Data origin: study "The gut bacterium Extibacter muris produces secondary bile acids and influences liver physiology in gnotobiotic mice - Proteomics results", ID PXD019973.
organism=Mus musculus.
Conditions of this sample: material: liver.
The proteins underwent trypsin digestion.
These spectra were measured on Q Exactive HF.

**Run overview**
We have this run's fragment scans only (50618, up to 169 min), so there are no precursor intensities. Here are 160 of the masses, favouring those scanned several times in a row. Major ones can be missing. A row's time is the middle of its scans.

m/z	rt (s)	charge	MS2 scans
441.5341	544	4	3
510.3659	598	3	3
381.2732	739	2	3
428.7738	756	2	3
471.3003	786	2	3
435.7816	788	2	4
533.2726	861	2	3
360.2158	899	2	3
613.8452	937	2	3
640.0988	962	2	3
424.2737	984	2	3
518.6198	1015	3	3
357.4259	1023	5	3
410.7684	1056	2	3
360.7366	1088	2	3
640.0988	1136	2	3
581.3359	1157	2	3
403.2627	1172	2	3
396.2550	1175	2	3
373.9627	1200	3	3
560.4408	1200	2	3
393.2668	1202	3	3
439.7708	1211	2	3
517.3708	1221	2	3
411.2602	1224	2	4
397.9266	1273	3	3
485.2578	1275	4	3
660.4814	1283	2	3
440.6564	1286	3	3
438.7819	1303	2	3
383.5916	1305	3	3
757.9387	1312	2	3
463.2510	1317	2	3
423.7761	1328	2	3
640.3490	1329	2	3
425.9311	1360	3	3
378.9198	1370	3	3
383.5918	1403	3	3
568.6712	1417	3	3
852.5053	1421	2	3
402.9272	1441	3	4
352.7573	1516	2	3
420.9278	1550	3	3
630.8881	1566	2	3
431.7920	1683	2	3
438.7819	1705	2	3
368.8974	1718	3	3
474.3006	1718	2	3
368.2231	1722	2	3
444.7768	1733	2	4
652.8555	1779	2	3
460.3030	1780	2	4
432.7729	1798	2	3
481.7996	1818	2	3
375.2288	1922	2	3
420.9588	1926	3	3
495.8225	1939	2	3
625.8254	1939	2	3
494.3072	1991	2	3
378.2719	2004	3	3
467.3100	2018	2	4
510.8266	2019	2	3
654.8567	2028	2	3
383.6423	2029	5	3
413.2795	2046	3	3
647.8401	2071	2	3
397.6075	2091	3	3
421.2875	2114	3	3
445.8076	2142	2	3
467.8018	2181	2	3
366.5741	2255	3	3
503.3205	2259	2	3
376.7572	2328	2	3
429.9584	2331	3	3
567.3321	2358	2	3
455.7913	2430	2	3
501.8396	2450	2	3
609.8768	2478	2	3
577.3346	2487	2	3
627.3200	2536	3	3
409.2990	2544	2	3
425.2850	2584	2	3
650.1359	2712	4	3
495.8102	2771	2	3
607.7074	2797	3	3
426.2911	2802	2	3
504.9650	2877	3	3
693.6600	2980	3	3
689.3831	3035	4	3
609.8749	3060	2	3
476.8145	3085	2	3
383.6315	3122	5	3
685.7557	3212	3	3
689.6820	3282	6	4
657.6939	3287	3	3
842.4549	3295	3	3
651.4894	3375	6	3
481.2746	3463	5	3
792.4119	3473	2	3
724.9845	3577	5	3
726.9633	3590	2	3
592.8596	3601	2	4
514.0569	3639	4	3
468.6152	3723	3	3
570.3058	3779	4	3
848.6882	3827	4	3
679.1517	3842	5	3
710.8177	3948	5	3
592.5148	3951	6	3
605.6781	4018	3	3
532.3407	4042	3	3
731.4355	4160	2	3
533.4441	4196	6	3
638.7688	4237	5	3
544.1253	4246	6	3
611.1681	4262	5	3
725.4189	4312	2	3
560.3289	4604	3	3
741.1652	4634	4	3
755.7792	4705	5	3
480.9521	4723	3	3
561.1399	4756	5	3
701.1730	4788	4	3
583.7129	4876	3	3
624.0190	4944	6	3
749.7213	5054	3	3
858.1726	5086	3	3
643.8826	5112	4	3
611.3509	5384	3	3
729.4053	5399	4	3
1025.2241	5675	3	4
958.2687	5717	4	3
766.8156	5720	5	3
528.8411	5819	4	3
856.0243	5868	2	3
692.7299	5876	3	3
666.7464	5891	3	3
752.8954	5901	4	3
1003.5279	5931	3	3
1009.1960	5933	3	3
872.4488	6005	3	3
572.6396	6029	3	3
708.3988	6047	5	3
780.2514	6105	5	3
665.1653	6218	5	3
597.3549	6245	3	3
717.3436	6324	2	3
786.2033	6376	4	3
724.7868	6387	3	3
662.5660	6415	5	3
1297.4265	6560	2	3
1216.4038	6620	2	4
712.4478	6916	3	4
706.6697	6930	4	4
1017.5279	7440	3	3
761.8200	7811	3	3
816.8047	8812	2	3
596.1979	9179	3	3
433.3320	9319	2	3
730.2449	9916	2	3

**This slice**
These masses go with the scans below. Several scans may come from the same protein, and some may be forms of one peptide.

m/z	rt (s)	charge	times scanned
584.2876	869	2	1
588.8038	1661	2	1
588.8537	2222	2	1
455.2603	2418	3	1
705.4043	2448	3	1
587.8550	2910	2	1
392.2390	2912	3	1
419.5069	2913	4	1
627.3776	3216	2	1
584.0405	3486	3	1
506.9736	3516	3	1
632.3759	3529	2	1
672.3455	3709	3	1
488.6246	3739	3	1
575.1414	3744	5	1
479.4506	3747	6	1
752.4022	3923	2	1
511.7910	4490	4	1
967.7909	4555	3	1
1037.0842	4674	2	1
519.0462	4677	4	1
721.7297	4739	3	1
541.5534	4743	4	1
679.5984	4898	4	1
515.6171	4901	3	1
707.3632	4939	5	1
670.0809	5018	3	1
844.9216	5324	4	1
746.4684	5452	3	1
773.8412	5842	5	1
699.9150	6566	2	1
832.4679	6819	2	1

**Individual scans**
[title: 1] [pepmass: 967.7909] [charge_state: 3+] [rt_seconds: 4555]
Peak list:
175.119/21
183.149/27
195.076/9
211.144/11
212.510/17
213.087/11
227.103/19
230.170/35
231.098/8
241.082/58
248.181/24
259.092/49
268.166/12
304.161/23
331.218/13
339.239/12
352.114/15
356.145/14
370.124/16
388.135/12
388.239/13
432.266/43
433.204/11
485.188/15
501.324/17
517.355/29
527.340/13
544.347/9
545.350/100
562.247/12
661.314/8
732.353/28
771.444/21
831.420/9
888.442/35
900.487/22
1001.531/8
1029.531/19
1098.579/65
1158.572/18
Sequence: [TMT6plex]-TTIPEEEEEEEEEPIGVAVEEER, probability 99%
From: Lamin-B1 (Lmnb1, P14733)
Ion assignments:
- 175.119: y1
- 304.161: y2
- 433.204: y3
- 562.247: y4
- 661.314: y5
- 732.353: y6
- 831.420: y7
- 888.442: y8
- 1001.531: y9
- 1098.579: y10
- 331.218: b1
- 432.266: b2
- 545.350: b3
- 771.444: b5
- 900.487: b6
- 1029.531: b7
- 1158.572: b8
- 527.340: b3-H2O
- 517.355: a3
- 183.149: int. IP-CO
- 211.144: int. IP
- 227.103: int. PE
- 231.098: int. EE-CO
- 241.082: int. EE-H2O
- 259.092: int. EE
- 268.166: int. PIG
- 356.145: int. PEE
- 370.124: int. EEE-H2O
- 388.135: int. EEE
- 485.188: int. PEEE
- 230.170: intact tag

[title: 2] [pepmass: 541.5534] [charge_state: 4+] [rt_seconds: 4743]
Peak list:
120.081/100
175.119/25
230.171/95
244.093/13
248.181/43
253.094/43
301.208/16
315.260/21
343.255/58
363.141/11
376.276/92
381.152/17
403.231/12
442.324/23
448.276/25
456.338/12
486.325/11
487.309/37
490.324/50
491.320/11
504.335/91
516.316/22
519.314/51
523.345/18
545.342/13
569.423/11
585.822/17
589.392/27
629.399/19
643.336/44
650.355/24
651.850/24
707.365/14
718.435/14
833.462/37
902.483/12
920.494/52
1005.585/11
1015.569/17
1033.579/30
Sequence: [TMT6plex]-LFVEDSIHDQFVQK[TMT6plex], probability 99%
From: Cytosolic 10-formyltetrahydrofolate dehydrogenase (Aldh1l1, Q8R0Y6)
Ion assignments:
- 376.276: y1
- 504.335: y2
- 343.255: b1
- 490.324: b2
- 589.392: b3
- 718.435: b4
- 833.462: b5
- 920.494: b6
- 1033.579: b7
- 585.822: b8^2
- 643.336: b9^2
- 707.365: b10^2
- 486.325: y2-H2O
- 487.309: y2-NH3
- 902.483: b6-H2O
- 1015.569: b7-H2O
- 315.260: a1
- 1005.585: a7
- 244.093: int. DQ
- 253.094: int. HD
- 381.152: int. HDQ
- 120.081: imm. F
- 230.171: intact tag

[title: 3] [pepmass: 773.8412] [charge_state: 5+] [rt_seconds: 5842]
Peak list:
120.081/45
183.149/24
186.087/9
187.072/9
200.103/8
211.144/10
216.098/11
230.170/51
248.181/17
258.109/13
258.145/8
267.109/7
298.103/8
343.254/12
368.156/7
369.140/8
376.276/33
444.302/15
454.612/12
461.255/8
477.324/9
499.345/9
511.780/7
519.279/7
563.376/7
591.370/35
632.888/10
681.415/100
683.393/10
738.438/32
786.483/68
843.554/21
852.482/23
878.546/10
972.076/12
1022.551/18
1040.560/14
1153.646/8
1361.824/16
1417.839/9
Sequence: [TMT6plex]-LTFFNSTLNTSGLVAQGEALPIPGAHRPGLVTK[TMT6plex], probability 90%
From: Cytosolic 10-formyltetrahydrofolate dehydrogenase (Aldh1l1, Q8R0Y6)
Ion assignments:
- 376.276: y1
- 477.324: y2
- 843.554: y6
- 632.888: y10^2
- 1361.824: y11
- 681.415: y11^2
- 454.612: y11^3
- 786.483: y13^2
- 878.546: y15^2
- 343.254: b1
- 444.302: b2
- 591.370: b3
- 738.438: b4
- 852.482: b5
- 1040.560: b7
- 1153.646: b8
- 1022.551: b7-H2O
- 563.376: a3
- 183.149: int. LP-CO
- 186.087: int. QG
- 187.072: int. GE
- 200.103: int. AQ
- 211.144: int. LP
- 216.098: int. NT
- 258.109: int. GEA
- 258.145: int. SGL
- 519.279: int. PGAHR
- 120.081: imm. F
- 230.170: intact tag

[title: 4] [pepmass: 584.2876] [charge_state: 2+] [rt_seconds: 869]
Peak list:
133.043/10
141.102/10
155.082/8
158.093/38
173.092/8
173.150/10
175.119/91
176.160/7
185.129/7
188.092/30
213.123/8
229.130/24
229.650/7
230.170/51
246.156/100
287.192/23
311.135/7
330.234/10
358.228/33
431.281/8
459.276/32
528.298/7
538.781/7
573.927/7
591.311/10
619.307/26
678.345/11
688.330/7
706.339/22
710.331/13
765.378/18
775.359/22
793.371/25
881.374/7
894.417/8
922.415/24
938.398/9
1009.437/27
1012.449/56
Sequence: [TMT6plex]-GATC[Carbamidomethyl]SSEAR, probability 99%
From: G protein-regulated inducer of neurite outgrowth 3 (Gprin3, Q8BWS5)
Ion assignments:
- 175.119: y1
- 246.156: y2
- 881.374: y8
- 287.192: b1
- 358.228: b2
- 459.276: b3
- 619.307: b4
- 706.339: b5
- 793.371: b6
- 922.415: b7
- 158.093: y1-NH3
- 229.130: y2-NH3
- 688.330: b5-H2O
- 775.359: b6-H2O
- 330.234: a2
- 431.281: a3
- 591.311: a4
- 678.345: a5
- 765.378: a6
- 894.417: a7
- 155.082: int. AT-H2O
- 173.092: int. AT
- 133.043: imm. C(cam)
- 230.170: intact tag

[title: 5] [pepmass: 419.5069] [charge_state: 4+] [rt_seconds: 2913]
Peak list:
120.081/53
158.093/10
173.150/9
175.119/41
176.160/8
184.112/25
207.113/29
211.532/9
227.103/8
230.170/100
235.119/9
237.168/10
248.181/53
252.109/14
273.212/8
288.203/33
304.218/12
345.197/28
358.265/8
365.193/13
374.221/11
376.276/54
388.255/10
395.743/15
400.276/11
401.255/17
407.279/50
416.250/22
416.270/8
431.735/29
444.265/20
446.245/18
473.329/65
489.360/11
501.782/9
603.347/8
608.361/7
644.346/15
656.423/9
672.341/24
Sequence: [TMT6plex]-DVFRDPALK[TMT6plex]R, probability 99%
From: Large ribosomal subunit protein eL27 (Rpl27, P61358)
Ion assignments:
- 175.119: y1
- 407.279: y5^2
- 345.197: b1
- 444.265: b2
- 374.221: b4^2
- 431.735: b5^2
- 158.093: y1-NH3
- 416.270: a2
- 120.081: imm. F
- 230.170: intact tag

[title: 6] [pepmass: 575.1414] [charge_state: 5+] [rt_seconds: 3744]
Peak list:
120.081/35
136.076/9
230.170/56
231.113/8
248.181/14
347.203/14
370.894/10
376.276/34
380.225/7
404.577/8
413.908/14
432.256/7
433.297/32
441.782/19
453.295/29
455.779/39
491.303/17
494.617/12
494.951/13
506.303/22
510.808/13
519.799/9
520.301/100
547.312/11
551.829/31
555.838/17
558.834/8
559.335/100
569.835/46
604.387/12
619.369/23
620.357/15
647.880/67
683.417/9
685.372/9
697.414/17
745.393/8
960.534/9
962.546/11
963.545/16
Sequence: [TMT6plex]-K[TMT6plex]EGHEVVGVFTIPDK[TMT6plex]DGK[TMT6plex], probability 99%
From: Cytosolic 10-formyltetrahydrofolate dehydrogenase (Aldh1l1, Q8R0Y6)
Ion assignments:
- 376.276: y1
- 433.297: y2
- 453.295: y4^2
- 510.808: y5^2
- 559.335: y6^2
- 455.779: b4^2
- 520.301: b5^2
- 347.203: b5^3
- 569.835: b6^2
- 380.225: b6^3
- 619.369: b7^2
- 647.880: b8^2
- 432.256: b8^3
- 697.414: b9^2
- 685.372: int. PDK[TMT6plex]D
- 120.081: imm. F
- 230.170: intact tag

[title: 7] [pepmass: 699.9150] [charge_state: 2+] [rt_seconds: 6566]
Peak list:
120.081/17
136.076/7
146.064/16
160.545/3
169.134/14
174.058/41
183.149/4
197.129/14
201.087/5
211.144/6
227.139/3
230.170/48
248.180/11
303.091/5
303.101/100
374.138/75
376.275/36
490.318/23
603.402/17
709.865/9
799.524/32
Sequence: [Acetyl]-MEALIPVINK[TMT6plex], probability 99%
From: Isoform 5 of Dynamin-1-like protein (Dnm1l, Q8K1M6-5) (or a close relative)
Ion assignments:
- 376.275: y1
- 490.318: y2
- 603.402: y3
- 799.524: y5
- 174.058: b1
- 303.101: b2
- 374.138: b3
- 146.064: a1
- 169.134: int. PV-CO
- 183.149: int. IP-CO
- 197.129: int. PV
- 201.087: int. EA
- 211.144: int. IP
- 230.170: intact tag

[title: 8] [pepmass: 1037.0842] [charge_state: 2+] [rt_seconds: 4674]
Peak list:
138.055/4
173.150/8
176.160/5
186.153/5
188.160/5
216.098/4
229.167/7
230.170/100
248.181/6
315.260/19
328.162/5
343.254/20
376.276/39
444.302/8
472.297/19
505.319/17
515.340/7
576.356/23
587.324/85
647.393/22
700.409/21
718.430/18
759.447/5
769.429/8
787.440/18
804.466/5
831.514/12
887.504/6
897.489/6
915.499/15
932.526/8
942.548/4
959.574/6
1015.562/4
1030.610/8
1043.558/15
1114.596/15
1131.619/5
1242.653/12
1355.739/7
Sequence: [TMT6plex]-IEDLSQQAQLAAAEK[TMT6plex], probability 99%
From: Nascent polypeptide-associated complex subunit alpha (Naca, Q60817)
Ion assignments:
- 376.276: y1
- 505.319: y2
- 576.356: y3
- 647.393: y4
- 718.430: y5
- 831.514: y6
- 959.574: y7
- 1030.610: y8
- 343.254: b1
- 472.297: b2
- 587.324: b3
- 700.409: b4
- 787.440: b5
- 915.499: b6
- 1043.558: b7
- 1114.596: b8
- 1242.653: b9
- 1355.739: b10
- 942.548: y7-NH3
- 769.429: b5-H2O
- 897.489: b6-H2O
- 315.260: a1
- 444.302: a2
- 759.447: a5
- 887.504: a6
- 1015.562: a7
- 216.098: int. SQ
- 328.162: int. QQA
- 230.170: intact tag

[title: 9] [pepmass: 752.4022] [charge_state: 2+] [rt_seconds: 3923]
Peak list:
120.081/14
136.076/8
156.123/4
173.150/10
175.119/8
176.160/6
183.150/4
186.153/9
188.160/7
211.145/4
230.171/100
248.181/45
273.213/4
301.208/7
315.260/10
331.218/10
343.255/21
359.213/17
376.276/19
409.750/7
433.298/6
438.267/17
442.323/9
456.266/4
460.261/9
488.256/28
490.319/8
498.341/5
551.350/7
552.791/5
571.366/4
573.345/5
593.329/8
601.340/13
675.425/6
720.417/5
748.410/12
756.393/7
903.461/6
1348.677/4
Sequence: [TMT6plex]-EEIFYC[Carbamidomethyl]GK[TMT6plex], probability 99%
From: Aldo-keto reductase family 1 member D1 (Akr1d1, Q8VCX1)
Ion assignments:
- 376.276: y1
- 433.298: y2
- 593.329: y3
- 756.393: y4
- 903.461: y5
- 359.213: b1
- 488.256: b2
- 601.340: b3
- 748.410: b4
- 331.218: a1
- 460.261: a2
- 573.345: a3
- 720.417: a4
- 120.081: imm. F
- 136.076: imm. Y
- 230.171: intact tag

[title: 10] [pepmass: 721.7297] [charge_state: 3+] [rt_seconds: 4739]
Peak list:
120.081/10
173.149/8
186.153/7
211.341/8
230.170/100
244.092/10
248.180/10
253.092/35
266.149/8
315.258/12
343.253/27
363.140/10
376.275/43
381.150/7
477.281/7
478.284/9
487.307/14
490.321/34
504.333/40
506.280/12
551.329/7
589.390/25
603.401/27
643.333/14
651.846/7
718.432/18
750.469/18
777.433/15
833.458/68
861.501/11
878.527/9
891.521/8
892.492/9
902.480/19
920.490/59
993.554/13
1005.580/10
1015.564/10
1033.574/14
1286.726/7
The same neutral mass as scan 2, at another charge and at about the same time. Shared peaks include scan 2's b3, b4, b5, b6, b7, b9^2, y1 and y2.
Sequence: [TMT6plex]-LFVEDSIHDQFVQK[TMT6plex], probability 90%
From: Cytosolic 10-formyltetrahydrofolate dehydrogenase (Aldh1l1, Q8R0Y6)
Ion assignments:
- 376.275: y1
- 504.333: y2
- 603.401: y3
- 750.469: y4
- 878.527: y5
- 993.554: y6
- 343.253: b1
- 490.321: b2
- 589.390: b3
- 718.432: b4
- 833.458: b5
- 920.490: b6
- 1033.574: b7
- 643.333: b9^2
- 487.307: y2-NH3
- 861.501: y5-NH3
- 902.480: b6-H2O
- 1015.564: b7-H2O
- 315.258: a1
- 892.492: a6
- 1005.580: a7
- 244.092: int. DQ
- 253.092: int. HD
- 381.150: int. HDQ
- 120.081: imm. F
- 230.170: intact tag

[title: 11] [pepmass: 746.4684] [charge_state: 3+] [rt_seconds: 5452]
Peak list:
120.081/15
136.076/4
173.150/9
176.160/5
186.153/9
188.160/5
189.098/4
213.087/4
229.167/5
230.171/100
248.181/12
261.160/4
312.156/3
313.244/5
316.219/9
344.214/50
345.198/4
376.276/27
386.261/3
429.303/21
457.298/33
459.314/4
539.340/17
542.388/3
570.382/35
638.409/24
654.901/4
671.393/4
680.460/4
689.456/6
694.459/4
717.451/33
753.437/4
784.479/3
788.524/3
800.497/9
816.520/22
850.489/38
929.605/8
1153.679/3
Sequence: [TMT6plex]-NILFVITK[TMT6plex]PDVYK[TMT6plex], probability 99%
From: Nascent polypeptide-associated complex subunit alpha (Naca, Q60817)
Ion assignments:
- 376.276: y1
- 539.340: y2
- 638.409: y3
- 753.437: y4
- 850.489: y5
- 654.901: y7^2
- 344.214: b1
- 457.298: b2
- 570.382: b3
- 717.451: b4
- 816.520: b5
- 929.605: b6
- 694.459: b8^2
- 800.497: b10^2
- 316.219: a1
- 429.303: a2
- 542.388: a3
- 689.456: a4
- 788.524: a5
- 213.087: int. PD
- 261.160: int. LF
- 312.156: int. PDV
- 459.314: int. TK[TMT6plex]
- 671.393: int. TK[TMT6plex]PD
- 120.081: imm. F
- 136.076: imm. Y
- 230.171: intact tag

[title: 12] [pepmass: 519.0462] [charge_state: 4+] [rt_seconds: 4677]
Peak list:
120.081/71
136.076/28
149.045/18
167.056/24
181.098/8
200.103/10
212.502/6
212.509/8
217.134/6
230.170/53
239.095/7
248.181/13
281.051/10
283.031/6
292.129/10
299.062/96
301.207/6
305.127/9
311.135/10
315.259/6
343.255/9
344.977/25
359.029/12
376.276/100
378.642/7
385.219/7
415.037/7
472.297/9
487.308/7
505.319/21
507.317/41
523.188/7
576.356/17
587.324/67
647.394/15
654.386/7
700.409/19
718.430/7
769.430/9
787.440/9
Same neutral mass as scan 8, at another charge and at about the same time. Recurring here: scan 8's b3, b4, b5, y1, y2, y3, y4 and y5.
Sequence: [TMT6plex]-IEDLSQQAQLAAAEK[TMT6plex], probability 99%
From: Nascent polypeptide-associated complex subunit alpha (Naca, Q60817)
Ion assignments:
- 376.276: y1
- 505.319: y2
- 576.356: y3
- 647.394: y4
- 718.430: y5
- 343.255: b1
- 472.297: b2
- 587.324: b3
- 700.409: b4
- 787.440: b5
- 487.308: y2-H2O
- 769.430: b5-H2O
- 315.259: a1
- 230.170: intact tag

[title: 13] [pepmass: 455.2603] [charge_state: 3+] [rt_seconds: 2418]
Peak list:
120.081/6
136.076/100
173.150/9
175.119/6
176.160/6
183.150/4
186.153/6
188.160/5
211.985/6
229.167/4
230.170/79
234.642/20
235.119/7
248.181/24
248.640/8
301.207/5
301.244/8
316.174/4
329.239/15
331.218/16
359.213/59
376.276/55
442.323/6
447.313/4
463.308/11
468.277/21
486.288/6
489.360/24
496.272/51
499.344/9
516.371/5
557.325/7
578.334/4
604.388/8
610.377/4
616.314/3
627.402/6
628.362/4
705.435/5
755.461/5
Sequence: [TMT6plex]-EHYTDLK[TMT6plex], probability 99%
From: Nucleoside diphosphate kinase A (Nme1, P15532)
Ion assignments:
- 376.276: y1
- 489.360: y2
- 604.388: y3
- 705.435: y4
- 359.213: b1
- 496.272: b2
- 248.640: b2^2
- 331.218: a1
- 468.277: a2
- 136.076: imm. Y
- 230.170: intact tag

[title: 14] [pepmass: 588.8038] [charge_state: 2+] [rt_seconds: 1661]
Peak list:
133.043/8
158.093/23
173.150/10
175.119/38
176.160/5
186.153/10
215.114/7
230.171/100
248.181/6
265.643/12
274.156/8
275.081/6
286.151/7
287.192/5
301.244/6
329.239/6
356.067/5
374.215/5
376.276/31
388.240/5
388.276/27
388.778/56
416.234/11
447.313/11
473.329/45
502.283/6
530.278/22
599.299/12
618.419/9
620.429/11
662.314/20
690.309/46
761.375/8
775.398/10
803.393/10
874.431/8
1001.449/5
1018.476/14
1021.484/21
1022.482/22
Sequence: [TMT6plex]-GENC[Carbamidomethyl]IAAGR, probability 99%
From: Cytosolic 10-formyltetrahydrofolate dehydrogenase (Aldh1l1, Q8R0Y6) (or a close relative)
Ion assignments:
- 175.119: y1
- 374.215: y4
- 761.375: y7
- 287.192: b1
- 416.234: b2
- 530.278: b3
- 690.309: b4
- 803.393: b5
- 874.431: b6
- 158.093: y1-NH3
- 215.114: y2-NH3
- 286.151: y3-NH3
- 388.240: a2
- 502.283: a3
- 662.314: a4
- 775.398: a5
- 133.043: imm. C(cam)
- 230.171: intact tag

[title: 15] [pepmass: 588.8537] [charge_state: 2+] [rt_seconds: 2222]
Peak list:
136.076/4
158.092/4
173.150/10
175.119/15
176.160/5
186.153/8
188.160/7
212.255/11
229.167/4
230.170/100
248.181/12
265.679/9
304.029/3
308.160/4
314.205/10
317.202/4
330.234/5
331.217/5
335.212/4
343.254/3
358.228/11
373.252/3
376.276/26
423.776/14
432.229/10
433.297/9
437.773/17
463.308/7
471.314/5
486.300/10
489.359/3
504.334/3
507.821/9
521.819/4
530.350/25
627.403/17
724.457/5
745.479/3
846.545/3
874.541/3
Sequence: [TMT6plex]-QLGADSK[TMT6plex], probability 90%
From: G protein-regulated inducer of neurite outgrowth 3 (Gprin3, Q8BWS5)
Ion assignments:
- 376.276: y1
- 463.308: y2
- 358.228: b1
- 471.314: b2
- 330.234: a1
- 230.170: intact tag

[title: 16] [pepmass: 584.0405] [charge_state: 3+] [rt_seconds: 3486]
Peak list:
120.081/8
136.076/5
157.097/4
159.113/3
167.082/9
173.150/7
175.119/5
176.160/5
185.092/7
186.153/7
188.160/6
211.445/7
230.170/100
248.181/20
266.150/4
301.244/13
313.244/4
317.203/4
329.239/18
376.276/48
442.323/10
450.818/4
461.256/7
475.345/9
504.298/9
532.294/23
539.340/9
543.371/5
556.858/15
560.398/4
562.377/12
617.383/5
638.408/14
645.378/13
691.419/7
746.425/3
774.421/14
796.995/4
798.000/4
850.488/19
Compared with scan 11, the neutral mass is about 487.28 Da lighter. Shared peaks include scan 11's y1, y2, y3 and y5. Shifted by that mass, divided by the ion's charge: scan 11's b5 to 329.239 (b1 here), b6 to 442.323 (b2 here), b8^2 to 450.818 (b4^2 here), b10^2 to 556.858 (b6^2 here).
Sequence: [TMT6plex]-VITK[TMT6plex]PDVYK[TMT6plex], probability 99%
From: Nascent polypeptide-associated complex subunit alpha (Naca, Q60817)
Ion assignments:
- 376.276: y1
- 539.340: y2
- 638.408: y3
- 850.488: y5
- 329.239: b1
- 442.323: b2
- 543.371: b3
- 450.818: b4^2
- 556.858: b6^2
- 301.244: a1
- 136.076: imm. Y
- 230.170: intact tag

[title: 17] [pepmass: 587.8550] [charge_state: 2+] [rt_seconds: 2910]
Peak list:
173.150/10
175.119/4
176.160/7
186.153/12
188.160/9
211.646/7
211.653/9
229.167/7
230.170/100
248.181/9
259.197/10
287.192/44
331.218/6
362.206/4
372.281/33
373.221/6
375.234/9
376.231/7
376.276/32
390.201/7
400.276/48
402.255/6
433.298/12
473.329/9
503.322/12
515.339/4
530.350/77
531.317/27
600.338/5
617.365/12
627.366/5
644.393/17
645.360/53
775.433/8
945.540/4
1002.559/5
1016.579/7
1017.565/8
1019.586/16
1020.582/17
Sequence: [TMT6plex]-GLMNPGK[TMT6plex], probability 99%
From: Probable D-lactate dehydrogenase, mitochondrial (Ldhd, Q7TNG8)
Ion assignments:
- 376.276: y1
- 433.298: y2
- 530.350: y3
- 644.393: y4
- 775.433: y5
- 287.192: b1
- 400.276: b2
- 531.317: b3
- 645.360: b4
- 627.366: y4-NH3
- 259.197: a1
- 372.281: a2
- 503.322: a3
- 617.365: a4
- 230.170: intact tag

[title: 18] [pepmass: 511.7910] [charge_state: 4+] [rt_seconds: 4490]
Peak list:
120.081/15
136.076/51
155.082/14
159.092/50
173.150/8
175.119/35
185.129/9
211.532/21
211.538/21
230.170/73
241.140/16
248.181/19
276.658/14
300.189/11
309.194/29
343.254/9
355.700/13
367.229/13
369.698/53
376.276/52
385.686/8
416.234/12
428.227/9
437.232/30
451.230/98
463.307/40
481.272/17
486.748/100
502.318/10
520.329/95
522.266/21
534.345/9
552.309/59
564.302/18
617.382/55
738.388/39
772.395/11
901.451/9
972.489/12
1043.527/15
Sequence: [TMT6plex]-HNAWYAALALSPGSK[TMT6plex], probability 99%
From: Probable D-lactate dehydrogenase, mitochondrial (Ldhd, Q7TNG8)
Ion assignments:
- 376.276: y1
- 463.307: y2
- 520.329: y3
- 617.382: y4
- 309.194: y4^2
- 367.229: b1
- 481.272: b2
- 241.140: b2^2
- 552.309: b3
- 276.658: b3^2
- 738.388: b4
- 369.698: b4^2
- 901.451: b5
- 451.230: b5^2
- 972.489: b6
- 486.748: b6^2
- 1043.527: b7
- 522.266: b7^2
- 502.318: y3-H2O
- 300.189: y4-H2O^2
- 155.082: int. PG
- 185.129: int. AL
- 136.076: imm. Y
- 159.092: imm. W
- 230.170: intact tag

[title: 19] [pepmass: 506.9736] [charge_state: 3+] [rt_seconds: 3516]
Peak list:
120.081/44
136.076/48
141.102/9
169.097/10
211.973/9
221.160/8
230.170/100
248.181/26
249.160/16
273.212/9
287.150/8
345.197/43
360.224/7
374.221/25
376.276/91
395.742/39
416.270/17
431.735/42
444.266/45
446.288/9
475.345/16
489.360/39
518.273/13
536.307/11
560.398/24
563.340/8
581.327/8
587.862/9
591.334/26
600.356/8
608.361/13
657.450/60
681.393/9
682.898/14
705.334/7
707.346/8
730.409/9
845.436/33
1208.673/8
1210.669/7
Against scan 5, this peptide measures about 156.10 Da lighter. The peaks in common include scan 5's b1, b2, b4^2 and b5^2.
Sequence: [TMT6plex]-DVFRDPALK[TMT6plex], probability 99%
From: Large ribosomal subunit protein eL27 (Rpl27, P61358)
Ion assignments:
- 376.276: y1
- 489.360: y2
- 560.398: y3
- 657.450: y4
- 587.862: y8^2
- 345.197: b1
- 444.266: b2
- 591.334: b3
- 374.221: b4^2
- 431.735: b5^2
- 730.409: b4-NH3
- 845.436: b5-NH3
- 416.270: a2
- 563.340: a3
- 141.102: int. PA-CO
- 169.097: int. PA
- 518.273: int. VFRD
- 120.081: imm. F
- 230.170: intact tag

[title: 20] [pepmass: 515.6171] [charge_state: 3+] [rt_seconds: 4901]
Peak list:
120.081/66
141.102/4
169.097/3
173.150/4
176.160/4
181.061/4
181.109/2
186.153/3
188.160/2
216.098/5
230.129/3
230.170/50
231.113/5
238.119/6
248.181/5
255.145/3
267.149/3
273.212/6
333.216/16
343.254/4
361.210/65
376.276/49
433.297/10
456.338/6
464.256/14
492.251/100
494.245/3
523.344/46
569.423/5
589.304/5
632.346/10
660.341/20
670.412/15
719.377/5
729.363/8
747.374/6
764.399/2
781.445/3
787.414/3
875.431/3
Sequence: [TMT6plex]-MMPASQFFK[TMT6plex], probability 99%
From: Cytosolic 10-formyltetrahydrofolate dehydrogenase (Aldh1l1, Q8R0Y6)
Ion assignments:
- 376.276: y1
- 523.344: y2
- 670.412: y3
- 361.210: b1
- 492.251: b2
- 589.304: b3
- 660.341: b4
- 747.374: b5
- 875.431: b6
- 781.445: y4-NH3
- 729.363: b5-H2O
- 333.216: a1
- 464.256: a2
- 632.346: a4
- 719.377: a5
- 141.102: int. PA-CO
- 169.097: int. PA
- 216.098: int. SQ
- 120.081: imm. F
- 230.170: intact tag

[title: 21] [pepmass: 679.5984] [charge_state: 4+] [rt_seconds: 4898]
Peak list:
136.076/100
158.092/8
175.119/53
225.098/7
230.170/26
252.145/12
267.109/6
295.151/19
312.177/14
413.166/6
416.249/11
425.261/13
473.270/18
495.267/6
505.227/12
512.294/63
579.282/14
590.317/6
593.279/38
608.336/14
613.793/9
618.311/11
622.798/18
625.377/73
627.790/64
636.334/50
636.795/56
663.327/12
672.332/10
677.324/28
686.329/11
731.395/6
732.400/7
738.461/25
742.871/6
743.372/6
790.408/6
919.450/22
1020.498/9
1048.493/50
Sequence: [TMT6plex]-WGYPGEEHSVLTGDGYILSIHR, probability 99%
From: Lysosomal acid lipase/cholesteryl ester hydrolase (Lipa, Q9Z0M5)
Ion assignments:
- 175.119: y1
- 312.177: y2
- 425.261: y3
- 512.294: y4
- 625.377: y5
- 738.461: y6
- 416.249: b1
- 473.270: b2
- 636.334: b3
- 790.408: b5
- 919.450: b6
- 1048.493: b7
- 593.279: b8^2
- 636.795: b9^2
- 686.329: b10^2
- 742.871: b11^2
- 158.092: y1-NH3
- 295.151: y2-NH3
- 495.267: y4-NH3
- 627.790: b9-H2O^2
- 677.324: b10-H2O^2
- 608.336: a3
- 1020.498: a7
- 225.098: int. HS
- 267.109: int. EH
- 413.166: int. PGEE
- 136.076: imm. Y
- 230.170: intact tag
- 743.372: b11^2 M+1

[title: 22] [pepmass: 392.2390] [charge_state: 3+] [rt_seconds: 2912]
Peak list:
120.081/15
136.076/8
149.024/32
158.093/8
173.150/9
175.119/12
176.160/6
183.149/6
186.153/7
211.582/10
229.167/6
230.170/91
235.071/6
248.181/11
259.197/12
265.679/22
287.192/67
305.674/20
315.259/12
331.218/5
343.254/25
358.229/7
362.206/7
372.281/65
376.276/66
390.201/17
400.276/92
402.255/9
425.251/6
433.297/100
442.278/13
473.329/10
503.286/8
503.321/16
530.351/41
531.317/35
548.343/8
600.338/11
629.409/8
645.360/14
Same neutral mass as scan 17, in a different charge state and at about the same time. Shared peaks include that scan's b1, b2, b3, b4, y1, y2 and y3.
Sequence: [TMT6plex]-GLMNPGK[TMT6plex], probability 99%
From: Probable D-lactate dehydrogenase, mitochondrial (Ldhd, Q7TNG8)
Ion assignments:
- 376.276: y1
- 433.297: y2
- 530.351: y3
- 265.679: y3^2
- 287.192: b1
- 400.276: b2
- 531.317: b3
- 645.360: b4
- 259.197: a1
- 372.281: a2
- 503.321: a3
- 230.170: intact tag

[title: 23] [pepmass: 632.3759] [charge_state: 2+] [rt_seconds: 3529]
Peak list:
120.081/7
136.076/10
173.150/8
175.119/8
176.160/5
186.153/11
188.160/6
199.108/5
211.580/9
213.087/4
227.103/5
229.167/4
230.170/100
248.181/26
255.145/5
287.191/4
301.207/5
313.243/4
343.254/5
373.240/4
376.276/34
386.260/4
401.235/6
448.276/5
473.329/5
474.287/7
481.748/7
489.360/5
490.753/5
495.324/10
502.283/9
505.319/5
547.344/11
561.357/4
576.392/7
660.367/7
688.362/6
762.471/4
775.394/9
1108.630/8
Sequence: [TMT6plex]-GNTWSLK[TMT6plex], probability 99%
From: Lysosomal acid lipase/cholesteryl ester hydrolase (Lipa, Q9Z0M5)
Ion assignments:
- 376.276: y1
- 489.360: y2
- 576.392: y3
- 762.471: y4
- 287.191: b1
- 401.235: b2
- 502.283: b3
- 688.362: b4
- 775.394: b5
- 373.240: a2
- 474.287: a3
- 660.367: a4
- 230.170: intact tag

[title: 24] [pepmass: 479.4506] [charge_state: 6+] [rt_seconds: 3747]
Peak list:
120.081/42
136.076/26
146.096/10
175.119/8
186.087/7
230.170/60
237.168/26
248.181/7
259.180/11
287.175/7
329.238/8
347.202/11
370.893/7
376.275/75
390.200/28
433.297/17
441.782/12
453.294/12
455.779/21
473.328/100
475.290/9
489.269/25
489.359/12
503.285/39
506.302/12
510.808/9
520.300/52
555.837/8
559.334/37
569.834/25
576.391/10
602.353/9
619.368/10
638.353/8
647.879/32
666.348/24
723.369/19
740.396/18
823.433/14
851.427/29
The same neutral mass as scan 6, at another charge and at about the same time. The peaks in common include scan 6's b6^2, b7^2, b8^2, y1, y2, y4^2, y5^2 and y6^2.
Sequence: [TMT6plex]-K[TMT6plex]EGHEVVGVFTIPDK[TMT6plex]DGK[TMT6plex], probability 99%
From: Cytosolic 10-formyltetrahydrofolate dehydrogenase (Aldh1l1, Q8R0Y6)
Ion assignments:
- 376.275: y1
- 433.297: y2
- 453.294: y4^2
- 510.808: y5^2
- 559.334: y6^2
- 455.779: b4^2
- 520.300: b5^2
- 347.202: b5^3
- 569.834: b6^2
- 619.368: b7^2
- 647.879: b8^2
- 120.081: imm. F
- 230.170: intact tag

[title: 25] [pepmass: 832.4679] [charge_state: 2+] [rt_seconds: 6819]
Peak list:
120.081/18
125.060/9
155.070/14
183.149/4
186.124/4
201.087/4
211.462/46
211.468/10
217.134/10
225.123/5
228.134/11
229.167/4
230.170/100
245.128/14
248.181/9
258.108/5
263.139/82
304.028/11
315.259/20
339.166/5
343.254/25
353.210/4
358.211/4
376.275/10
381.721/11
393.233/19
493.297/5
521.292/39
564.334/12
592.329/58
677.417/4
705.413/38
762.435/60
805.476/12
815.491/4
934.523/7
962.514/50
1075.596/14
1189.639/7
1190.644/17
Sequence: [TMT6plex]-YQALGAELNVLPF, probability 99%
From: Cytosolic 10-formyltetrahydrofolate dehydrogenase (Aldh1l1, Q8R0Y6)
Ion assignments:
- 263.139: y2
- 393.233: b1
- 521.292: b2
- 592.329: b3
- 705.413: b4
- 762.435: b5
- 962.514: b7
- 1075.596: b8
- 1189.639: b9
- 245.128: y2-H2O
- 358.211: y3-H2O
- 493.297: a2
- 564.334: a3
- 677.417: a4
- 934.523: a7
- 201.087: int. AE
- 228.134: int. LN
- 258.108: int. GAE
- 120.081: imm. F
- 230.170: intact tag

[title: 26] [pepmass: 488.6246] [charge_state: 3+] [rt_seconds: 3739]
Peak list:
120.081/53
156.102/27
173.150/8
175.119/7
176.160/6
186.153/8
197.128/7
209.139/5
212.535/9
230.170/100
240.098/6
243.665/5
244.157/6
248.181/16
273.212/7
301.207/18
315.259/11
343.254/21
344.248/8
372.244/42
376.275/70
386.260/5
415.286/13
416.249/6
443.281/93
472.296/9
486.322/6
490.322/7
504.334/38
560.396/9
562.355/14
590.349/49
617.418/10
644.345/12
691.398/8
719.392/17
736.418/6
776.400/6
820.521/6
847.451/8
Sequence: [TMT6plex]-AAAFEQLQK[TMT6plex], probability 99%
From: Mitochondrial import receptor subunit TOM70 (Tomm70, Q9CZW5)
Ion assignments:
- 376.275: y1
- 504.334: y2
- 617.418: y3
- 301.207: b1
- 372.244: b2
- 443.281: b3
- 590.349: b4
- 719.392: b5
- 847.451: b6
- 486.322: y2-H2O
- 244.157: y2-NH3^2
- 273.212: a1
- 344.248: a2
- 415.286: a3
- 562.355: a4
- 691.398: a5
- 120.081: imm. F
- 230.170: intact tag

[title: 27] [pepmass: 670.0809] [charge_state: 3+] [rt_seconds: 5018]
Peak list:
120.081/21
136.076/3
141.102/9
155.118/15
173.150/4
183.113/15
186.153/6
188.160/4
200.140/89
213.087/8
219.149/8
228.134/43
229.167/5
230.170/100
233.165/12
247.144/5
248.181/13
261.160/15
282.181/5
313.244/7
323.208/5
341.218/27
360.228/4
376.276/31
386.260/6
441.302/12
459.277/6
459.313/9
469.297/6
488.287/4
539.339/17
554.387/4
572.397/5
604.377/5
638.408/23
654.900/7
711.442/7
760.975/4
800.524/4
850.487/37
Against scan 11, this peptide measures about 229.16 Da lighter. Shared peaks include that scan's y1, y2, y3, y5 and y7^2. Moved by the same mass: scan 11's b2 to 228.134, b3 to 341.218, b4 to 488.287.
Sequence: NILFVITK[TMT6plex]PDVYK[TMT6plex], probability 99%
From: Nascent polypeptide-associated complex subunit alpha (Naca, Q60817)
Ion assignments:
- 376.276: y1
- 539.339: y2
- 638.408: y3
- 850.487: y5
- 604.377: y6^2
- 654.900: y7^2
- 711.442: y8^2
- 760.975: y9^2
- 228.134: b2
- 341.218: b3
- 488.287: b4
- 323.208: b3-H2O
- 200.140: a2
- 213.087: int. PD
- 219.149: int. FV-CO
- 233.165: int. LF-CO
- 247.144: int. FV
- 261.160: int. LF
- 360.228: int. LFV
- 441.302: int. TK[TMT6plex]-H2O
- 459.313: int. TK[TMT6plex]
- 554.387: int. ITK[TMT6plex]-H2O
- 572.397: int. ITK[TMT6plex]
- 120.081: imm. F
- 136.076: imm. Y
- 230.170: intact tag

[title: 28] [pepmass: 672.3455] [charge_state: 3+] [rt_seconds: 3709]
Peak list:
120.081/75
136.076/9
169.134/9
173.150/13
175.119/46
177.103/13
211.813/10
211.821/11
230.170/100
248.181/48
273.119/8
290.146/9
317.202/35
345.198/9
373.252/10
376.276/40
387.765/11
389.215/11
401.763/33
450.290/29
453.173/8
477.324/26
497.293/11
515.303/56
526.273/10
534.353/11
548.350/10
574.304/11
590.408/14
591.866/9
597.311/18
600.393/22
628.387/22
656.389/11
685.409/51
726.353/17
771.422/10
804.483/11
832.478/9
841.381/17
Sequence: [TMT6plex]-SPTIGFNNLDEAHVDR isolated at M+1, probability 85%
Ion assignments:
- 175.119: y1
- 290.146: y2
- 389.215: y3
- 526.273: y4
- 597.311: y5
- 726.353: y6
- 841.381: y7
- 317.202: b1
- 515.303: b3
- 628.387: b4
- 685.409: b5
- 832.478: b6
- 273.119: y2-NH3
- 497.293: b3-H2O
- 600.393: a4
- 804.483: a6
- 453.173: int. DEAH
- 120.081: imm. F
- 230.170: intact tag

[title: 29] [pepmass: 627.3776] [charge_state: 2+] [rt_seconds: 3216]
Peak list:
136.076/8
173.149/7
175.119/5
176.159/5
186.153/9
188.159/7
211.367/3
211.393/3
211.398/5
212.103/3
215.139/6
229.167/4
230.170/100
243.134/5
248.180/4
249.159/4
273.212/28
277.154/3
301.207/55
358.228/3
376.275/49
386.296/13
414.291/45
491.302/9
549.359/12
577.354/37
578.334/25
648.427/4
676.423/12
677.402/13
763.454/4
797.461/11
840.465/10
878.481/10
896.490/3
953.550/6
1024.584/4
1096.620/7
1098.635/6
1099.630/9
Sequence: [TMT6plex]-ALYVSDK[TMT6plex], probability 99%
From: Cytosolic 10-formyltetrahydrofolate dehydrogenase (Aldh1l1, Q8R0Y6)
Ion assignments:
- 376.275: y1
- 491.302: y2
- 578.334: y3
- 677.402: y4
- 840.465: y5
- 953.550: y6
- 301.207: b1
- 414.291: b2
- 577.354: b3
- 676.423: b4
- 763.454: b5
- 878.481: b6
- 273.212: a1
- 386.296: a2
- 549.359: a3
- 648.427: a4
- 249.159: int. LY-CO
- 277.154: int. LY
- 136.076: imm. Y
- 230.170: intact tag

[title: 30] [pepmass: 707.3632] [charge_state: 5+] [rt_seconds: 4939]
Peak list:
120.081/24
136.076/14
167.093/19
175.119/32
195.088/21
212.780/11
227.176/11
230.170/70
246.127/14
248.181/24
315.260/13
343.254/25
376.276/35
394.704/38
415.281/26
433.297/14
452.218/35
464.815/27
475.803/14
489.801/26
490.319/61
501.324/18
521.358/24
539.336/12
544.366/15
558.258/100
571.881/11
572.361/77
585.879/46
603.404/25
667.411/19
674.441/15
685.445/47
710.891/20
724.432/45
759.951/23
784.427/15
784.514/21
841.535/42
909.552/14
Sequence: [TMT6plex]-LTGAIVGHVGDGNFHC[Carbamidomethyl]ILLVDPDDAEEQRR, probability 90%
From: Probable D-lactate dehydrogenase, mitochondrial (Ldhd, Q7TNG8)
Ion assignments:
- 175.119: y1
- 394.704: y6^2
- 452.218: y7^2
- 558.258: y9^2
- 343.254: b1
- 501.324: b3
- 572.361: b4
- 685.445: b5
- 784.514: b6
- 841.535: b7
- 489.801: b8^2
- 539.336: b9^2
- 710.891: b13^2
- 784.427: b14^2
- 315.260: a1
- 544.366: a4
- 167.093: int. GH-CO
- 195.088: int. GH
- 227.176: int. IL
- 120.081: imm. F
- 230.170: intact tag

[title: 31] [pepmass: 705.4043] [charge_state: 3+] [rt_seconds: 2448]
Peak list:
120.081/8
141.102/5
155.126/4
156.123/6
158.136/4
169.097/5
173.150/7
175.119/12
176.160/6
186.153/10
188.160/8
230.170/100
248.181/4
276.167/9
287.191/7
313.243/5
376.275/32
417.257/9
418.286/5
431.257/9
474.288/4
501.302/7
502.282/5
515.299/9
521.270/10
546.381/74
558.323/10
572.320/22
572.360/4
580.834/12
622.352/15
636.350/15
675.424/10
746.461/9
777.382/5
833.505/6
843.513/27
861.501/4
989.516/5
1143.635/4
Sequence: [TMT6plex]-GGC[Carbamidomethyl]K[TMT6plex]PANQPAEGLK[TMT6plex], probability 99%
From: G protein-regulated inducer of neurite outgrowth 3 (Gprin3, Q8BWS5)
Ion assignments:
- 376.275: y1
- 546.381: y3
- 675.424: y4
- 746.461: y5
- 843.513: y6
- 287.191: b1
- 861.501: b4
- 431.257: b4^2
- 515.299: b6^2
- 1143.635: b7
- 572.320: b7^2
- 636.350: b8^2
- 833.505: a4
- 141.102: int. PA-CO
- 169.097: int. PA
- 230.170: intact tag

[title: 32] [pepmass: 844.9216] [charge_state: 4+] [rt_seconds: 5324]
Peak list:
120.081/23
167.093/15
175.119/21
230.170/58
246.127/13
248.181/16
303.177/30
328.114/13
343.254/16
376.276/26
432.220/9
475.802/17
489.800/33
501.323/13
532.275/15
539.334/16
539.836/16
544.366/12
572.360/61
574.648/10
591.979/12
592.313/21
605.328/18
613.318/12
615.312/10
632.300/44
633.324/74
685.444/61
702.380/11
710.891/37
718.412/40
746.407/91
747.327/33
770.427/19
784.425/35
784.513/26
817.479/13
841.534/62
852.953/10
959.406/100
Against scan 30, this peptide measures about 156.12 Da lighter. The peaks in common include scan 30's b5, b6, b7, b8^2, b9^2, b13^2, b14^2 and y1.
Sequence: [TMT6plex]-LTGAIVGHVGDGNFHC[Carbamidomethyl]ILLVDPDDAEEQR, probability 99%
From: Probable D-lactate dehydrogenase, mitochondrial (Ldhd, Q7TNG8)
Ion assignments:
- 175.119: y1
- 303.177: y2
- 432.220: y3
- 632.300: y5
- 747.327: y6
- 959.406: y8
- 343.254: b1
- 501.323: b3
- 572.360: b4
- 685.444: b5
- 784.513: b6
- 841.534: b7
- 489.800: b8^2
- 539.334: b9^2
- 710.891: b13^2
- 784.425: b14^2
- 852.953: b15^2
- 702.380: b13-NH3^2
- 544.366: a4
- 328.114: int. DPD
- 120.081: imm. F
- 230.170: intact tag
- 539.836: b9^2 M+1

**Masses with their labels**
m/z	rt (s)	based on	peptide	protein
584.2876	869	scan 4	[TMT6plex]-GATC[Carbamidomethyl]SSEAR	Gprin3
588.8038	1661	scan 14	[TMT6plex]-GENC[Carbamidomethyl]IAAGR	Aldh1l1 (or a close relative)
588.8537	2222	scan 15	[TMT6plex]-QLGADSK[TMT6plex]	Gprin3
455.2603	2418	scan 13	[TMT6plex]-EHYTDLK[TMT6plex]	Nme1
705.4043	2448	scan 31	[TMT6plex]-GGC[Carbamidomethyl]K[TMT6plex]PANQPAEGLK[TMT6plex]	Gprin3
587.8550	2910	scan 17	[TMT6plex]-GLMNPGK[TMT6plex]	Ldhd
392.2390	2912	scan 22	[TMT6plex]-GLMNPGK[TMT6plex]	Ldhd
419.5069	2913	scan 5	[TMT6plex]-DVFRDPALK[TMT6plex]R	Rpl27
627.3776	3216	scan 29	[TMT6plex]-ALYVSDK[TMT6plex]	Aldh1l1
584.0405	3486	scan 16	[TMT6plex]-VITK[TMT6plex]PDVYK[TMT6plex]	Naca
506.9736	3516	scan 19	[TMT6plex]-DVFRDPALK[TMT6plex]	Rpl27
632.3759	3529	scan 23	[TMT6plex]-GNTWSLK[TMT6plex]	Lipa
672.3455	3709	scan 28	[TMT6plex]-SPTIGFNNLDEAHVDR isolated at M+1	-
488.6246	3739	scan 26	[TMT6plex]-AAAFEQLQK[TMT6plex]	Tomm70
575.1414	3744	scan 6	[TMT6plex]-K[TMT6plex]EGHEVVGVFTIPDK[TMT6plex]DGK[TMT6plex]	Aldh1l1
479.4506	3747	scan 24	[TMT6plex]-K[TMT6plex]EGHEVVGVFTIPDK[TMT6plex]DGK[TMT6plex]	Aldh1l1
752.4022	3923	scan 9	[TMT6plex]-EEIFYC[Carbamidomethyl]GK[TMT6plex]	Akr1d1
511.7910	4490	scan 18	[TMT6plex]-HNAWYAALALSPGSK[TMT6plex]	Ldhd
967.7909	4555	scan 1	[TMT6plex]-TTIPEEEEEEEEEPIGVAVEEER	Lmnb1
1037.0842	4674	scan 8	[TMT6plex]-IEDLSQQAQLAAAEK[TMT6plex]	Naca
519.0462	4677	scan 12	[TMT6plex]-IEDLSQQAQLAAAEK[TMT6plex]	Naca
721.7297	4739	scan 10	[TMT6plex]-LFVEDSIHDQFVQK[TMT6plex]	Aldh1l1
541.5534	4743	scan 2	[TMT6plex]-LFVEDSIHDQFVQK[TMT6plex]	Aldh1l1
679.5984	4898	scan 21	[TMT6plex]-WGYPGEEHSVLTGDGYILSIHR	Lipa
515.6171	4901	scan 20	[TMT6plex]-MMPASQFFK[TMT6plex]	Aldh1l1
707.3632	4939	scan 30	[TMT6plex]-LTGAIVGHVGDGNFHC[Carbamidomethyl]ILLVDPDDAEEQRR	Ldhd
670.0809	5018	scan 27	NILFVITK[TMT6plex]PDVYK[TMT6plex]	Naca
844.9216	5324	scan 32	[TMT6plex]-LTGAIVGHVGDGNFHC[Carbamidomethyl]ILLVDPDDAEEQR	Ldhd
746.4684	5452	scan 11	[TMT6plex]-NILFVITK[TMT6plex]PDVYK[TMT6plex]	Naca
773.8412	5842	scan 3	[TMT6plex]-LTFFNSTLNTSGLVAQGEALPIPGAHRPGLVTK[TMT6plex]	Aldh1l1
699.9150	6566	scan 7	[Acetyl]-MEALIPVINK[TMT6plex]	Dnm1l (or a close relative)
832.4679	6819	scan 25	[TMT6plex]-YQALGAELNVLPF	Aldh1l1

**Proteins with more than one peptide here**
- Scans 2, 3, 6, 10, 14, 20, 24, 25 and 29: 7 peptides of Cytosolic 10-formyltetrahydrofolate dehydrogenase (Aldh1l1, Q8R0Y6). These scans cover residues 21-38, 73-85, 242-274, 299-307, 704-726 and 846-852 of its 902 residues. 1 of the peptides could also come from a close relative.
- Scans 4, 15 and 31: 3 peptides of G protein-regulated inducer of neurite outgrowth 3 (Gprin3, Q8BWS5). These scans cover residues 265-273, 400-413 and 653-659 of its 763 residues.
- Scans 5 and 19: 2 peptides of Large ribosomal subunit protein eL27 (Rpl27, P61358). These scans cover residues 99-108 of its 136 residues.
- Scans 8, 11, 12, 16 and 27: 3 peptides of Nascent polypeptide-associated complex subunit alpha (Naca, Q60817). These scans cover residues 101-113 and 128-142 of its 215 residues.
- Scans 17, 18, 22, 30 and 32: 4 peptides of Probable D-lactate dehydrogenase, mitochondrial (Ldhd, Q7TNG8). These scans cover residues 348-362, 391-420 and 476-482 of its 484 residues.
- Scans 21 and 23: 2 peptides of Lysosomal acid lipase/cholesteryl ester hydrolase (Lipa, Q9Z0M5). These scans cover residues 42-63 and 120-126 of its 397 residues.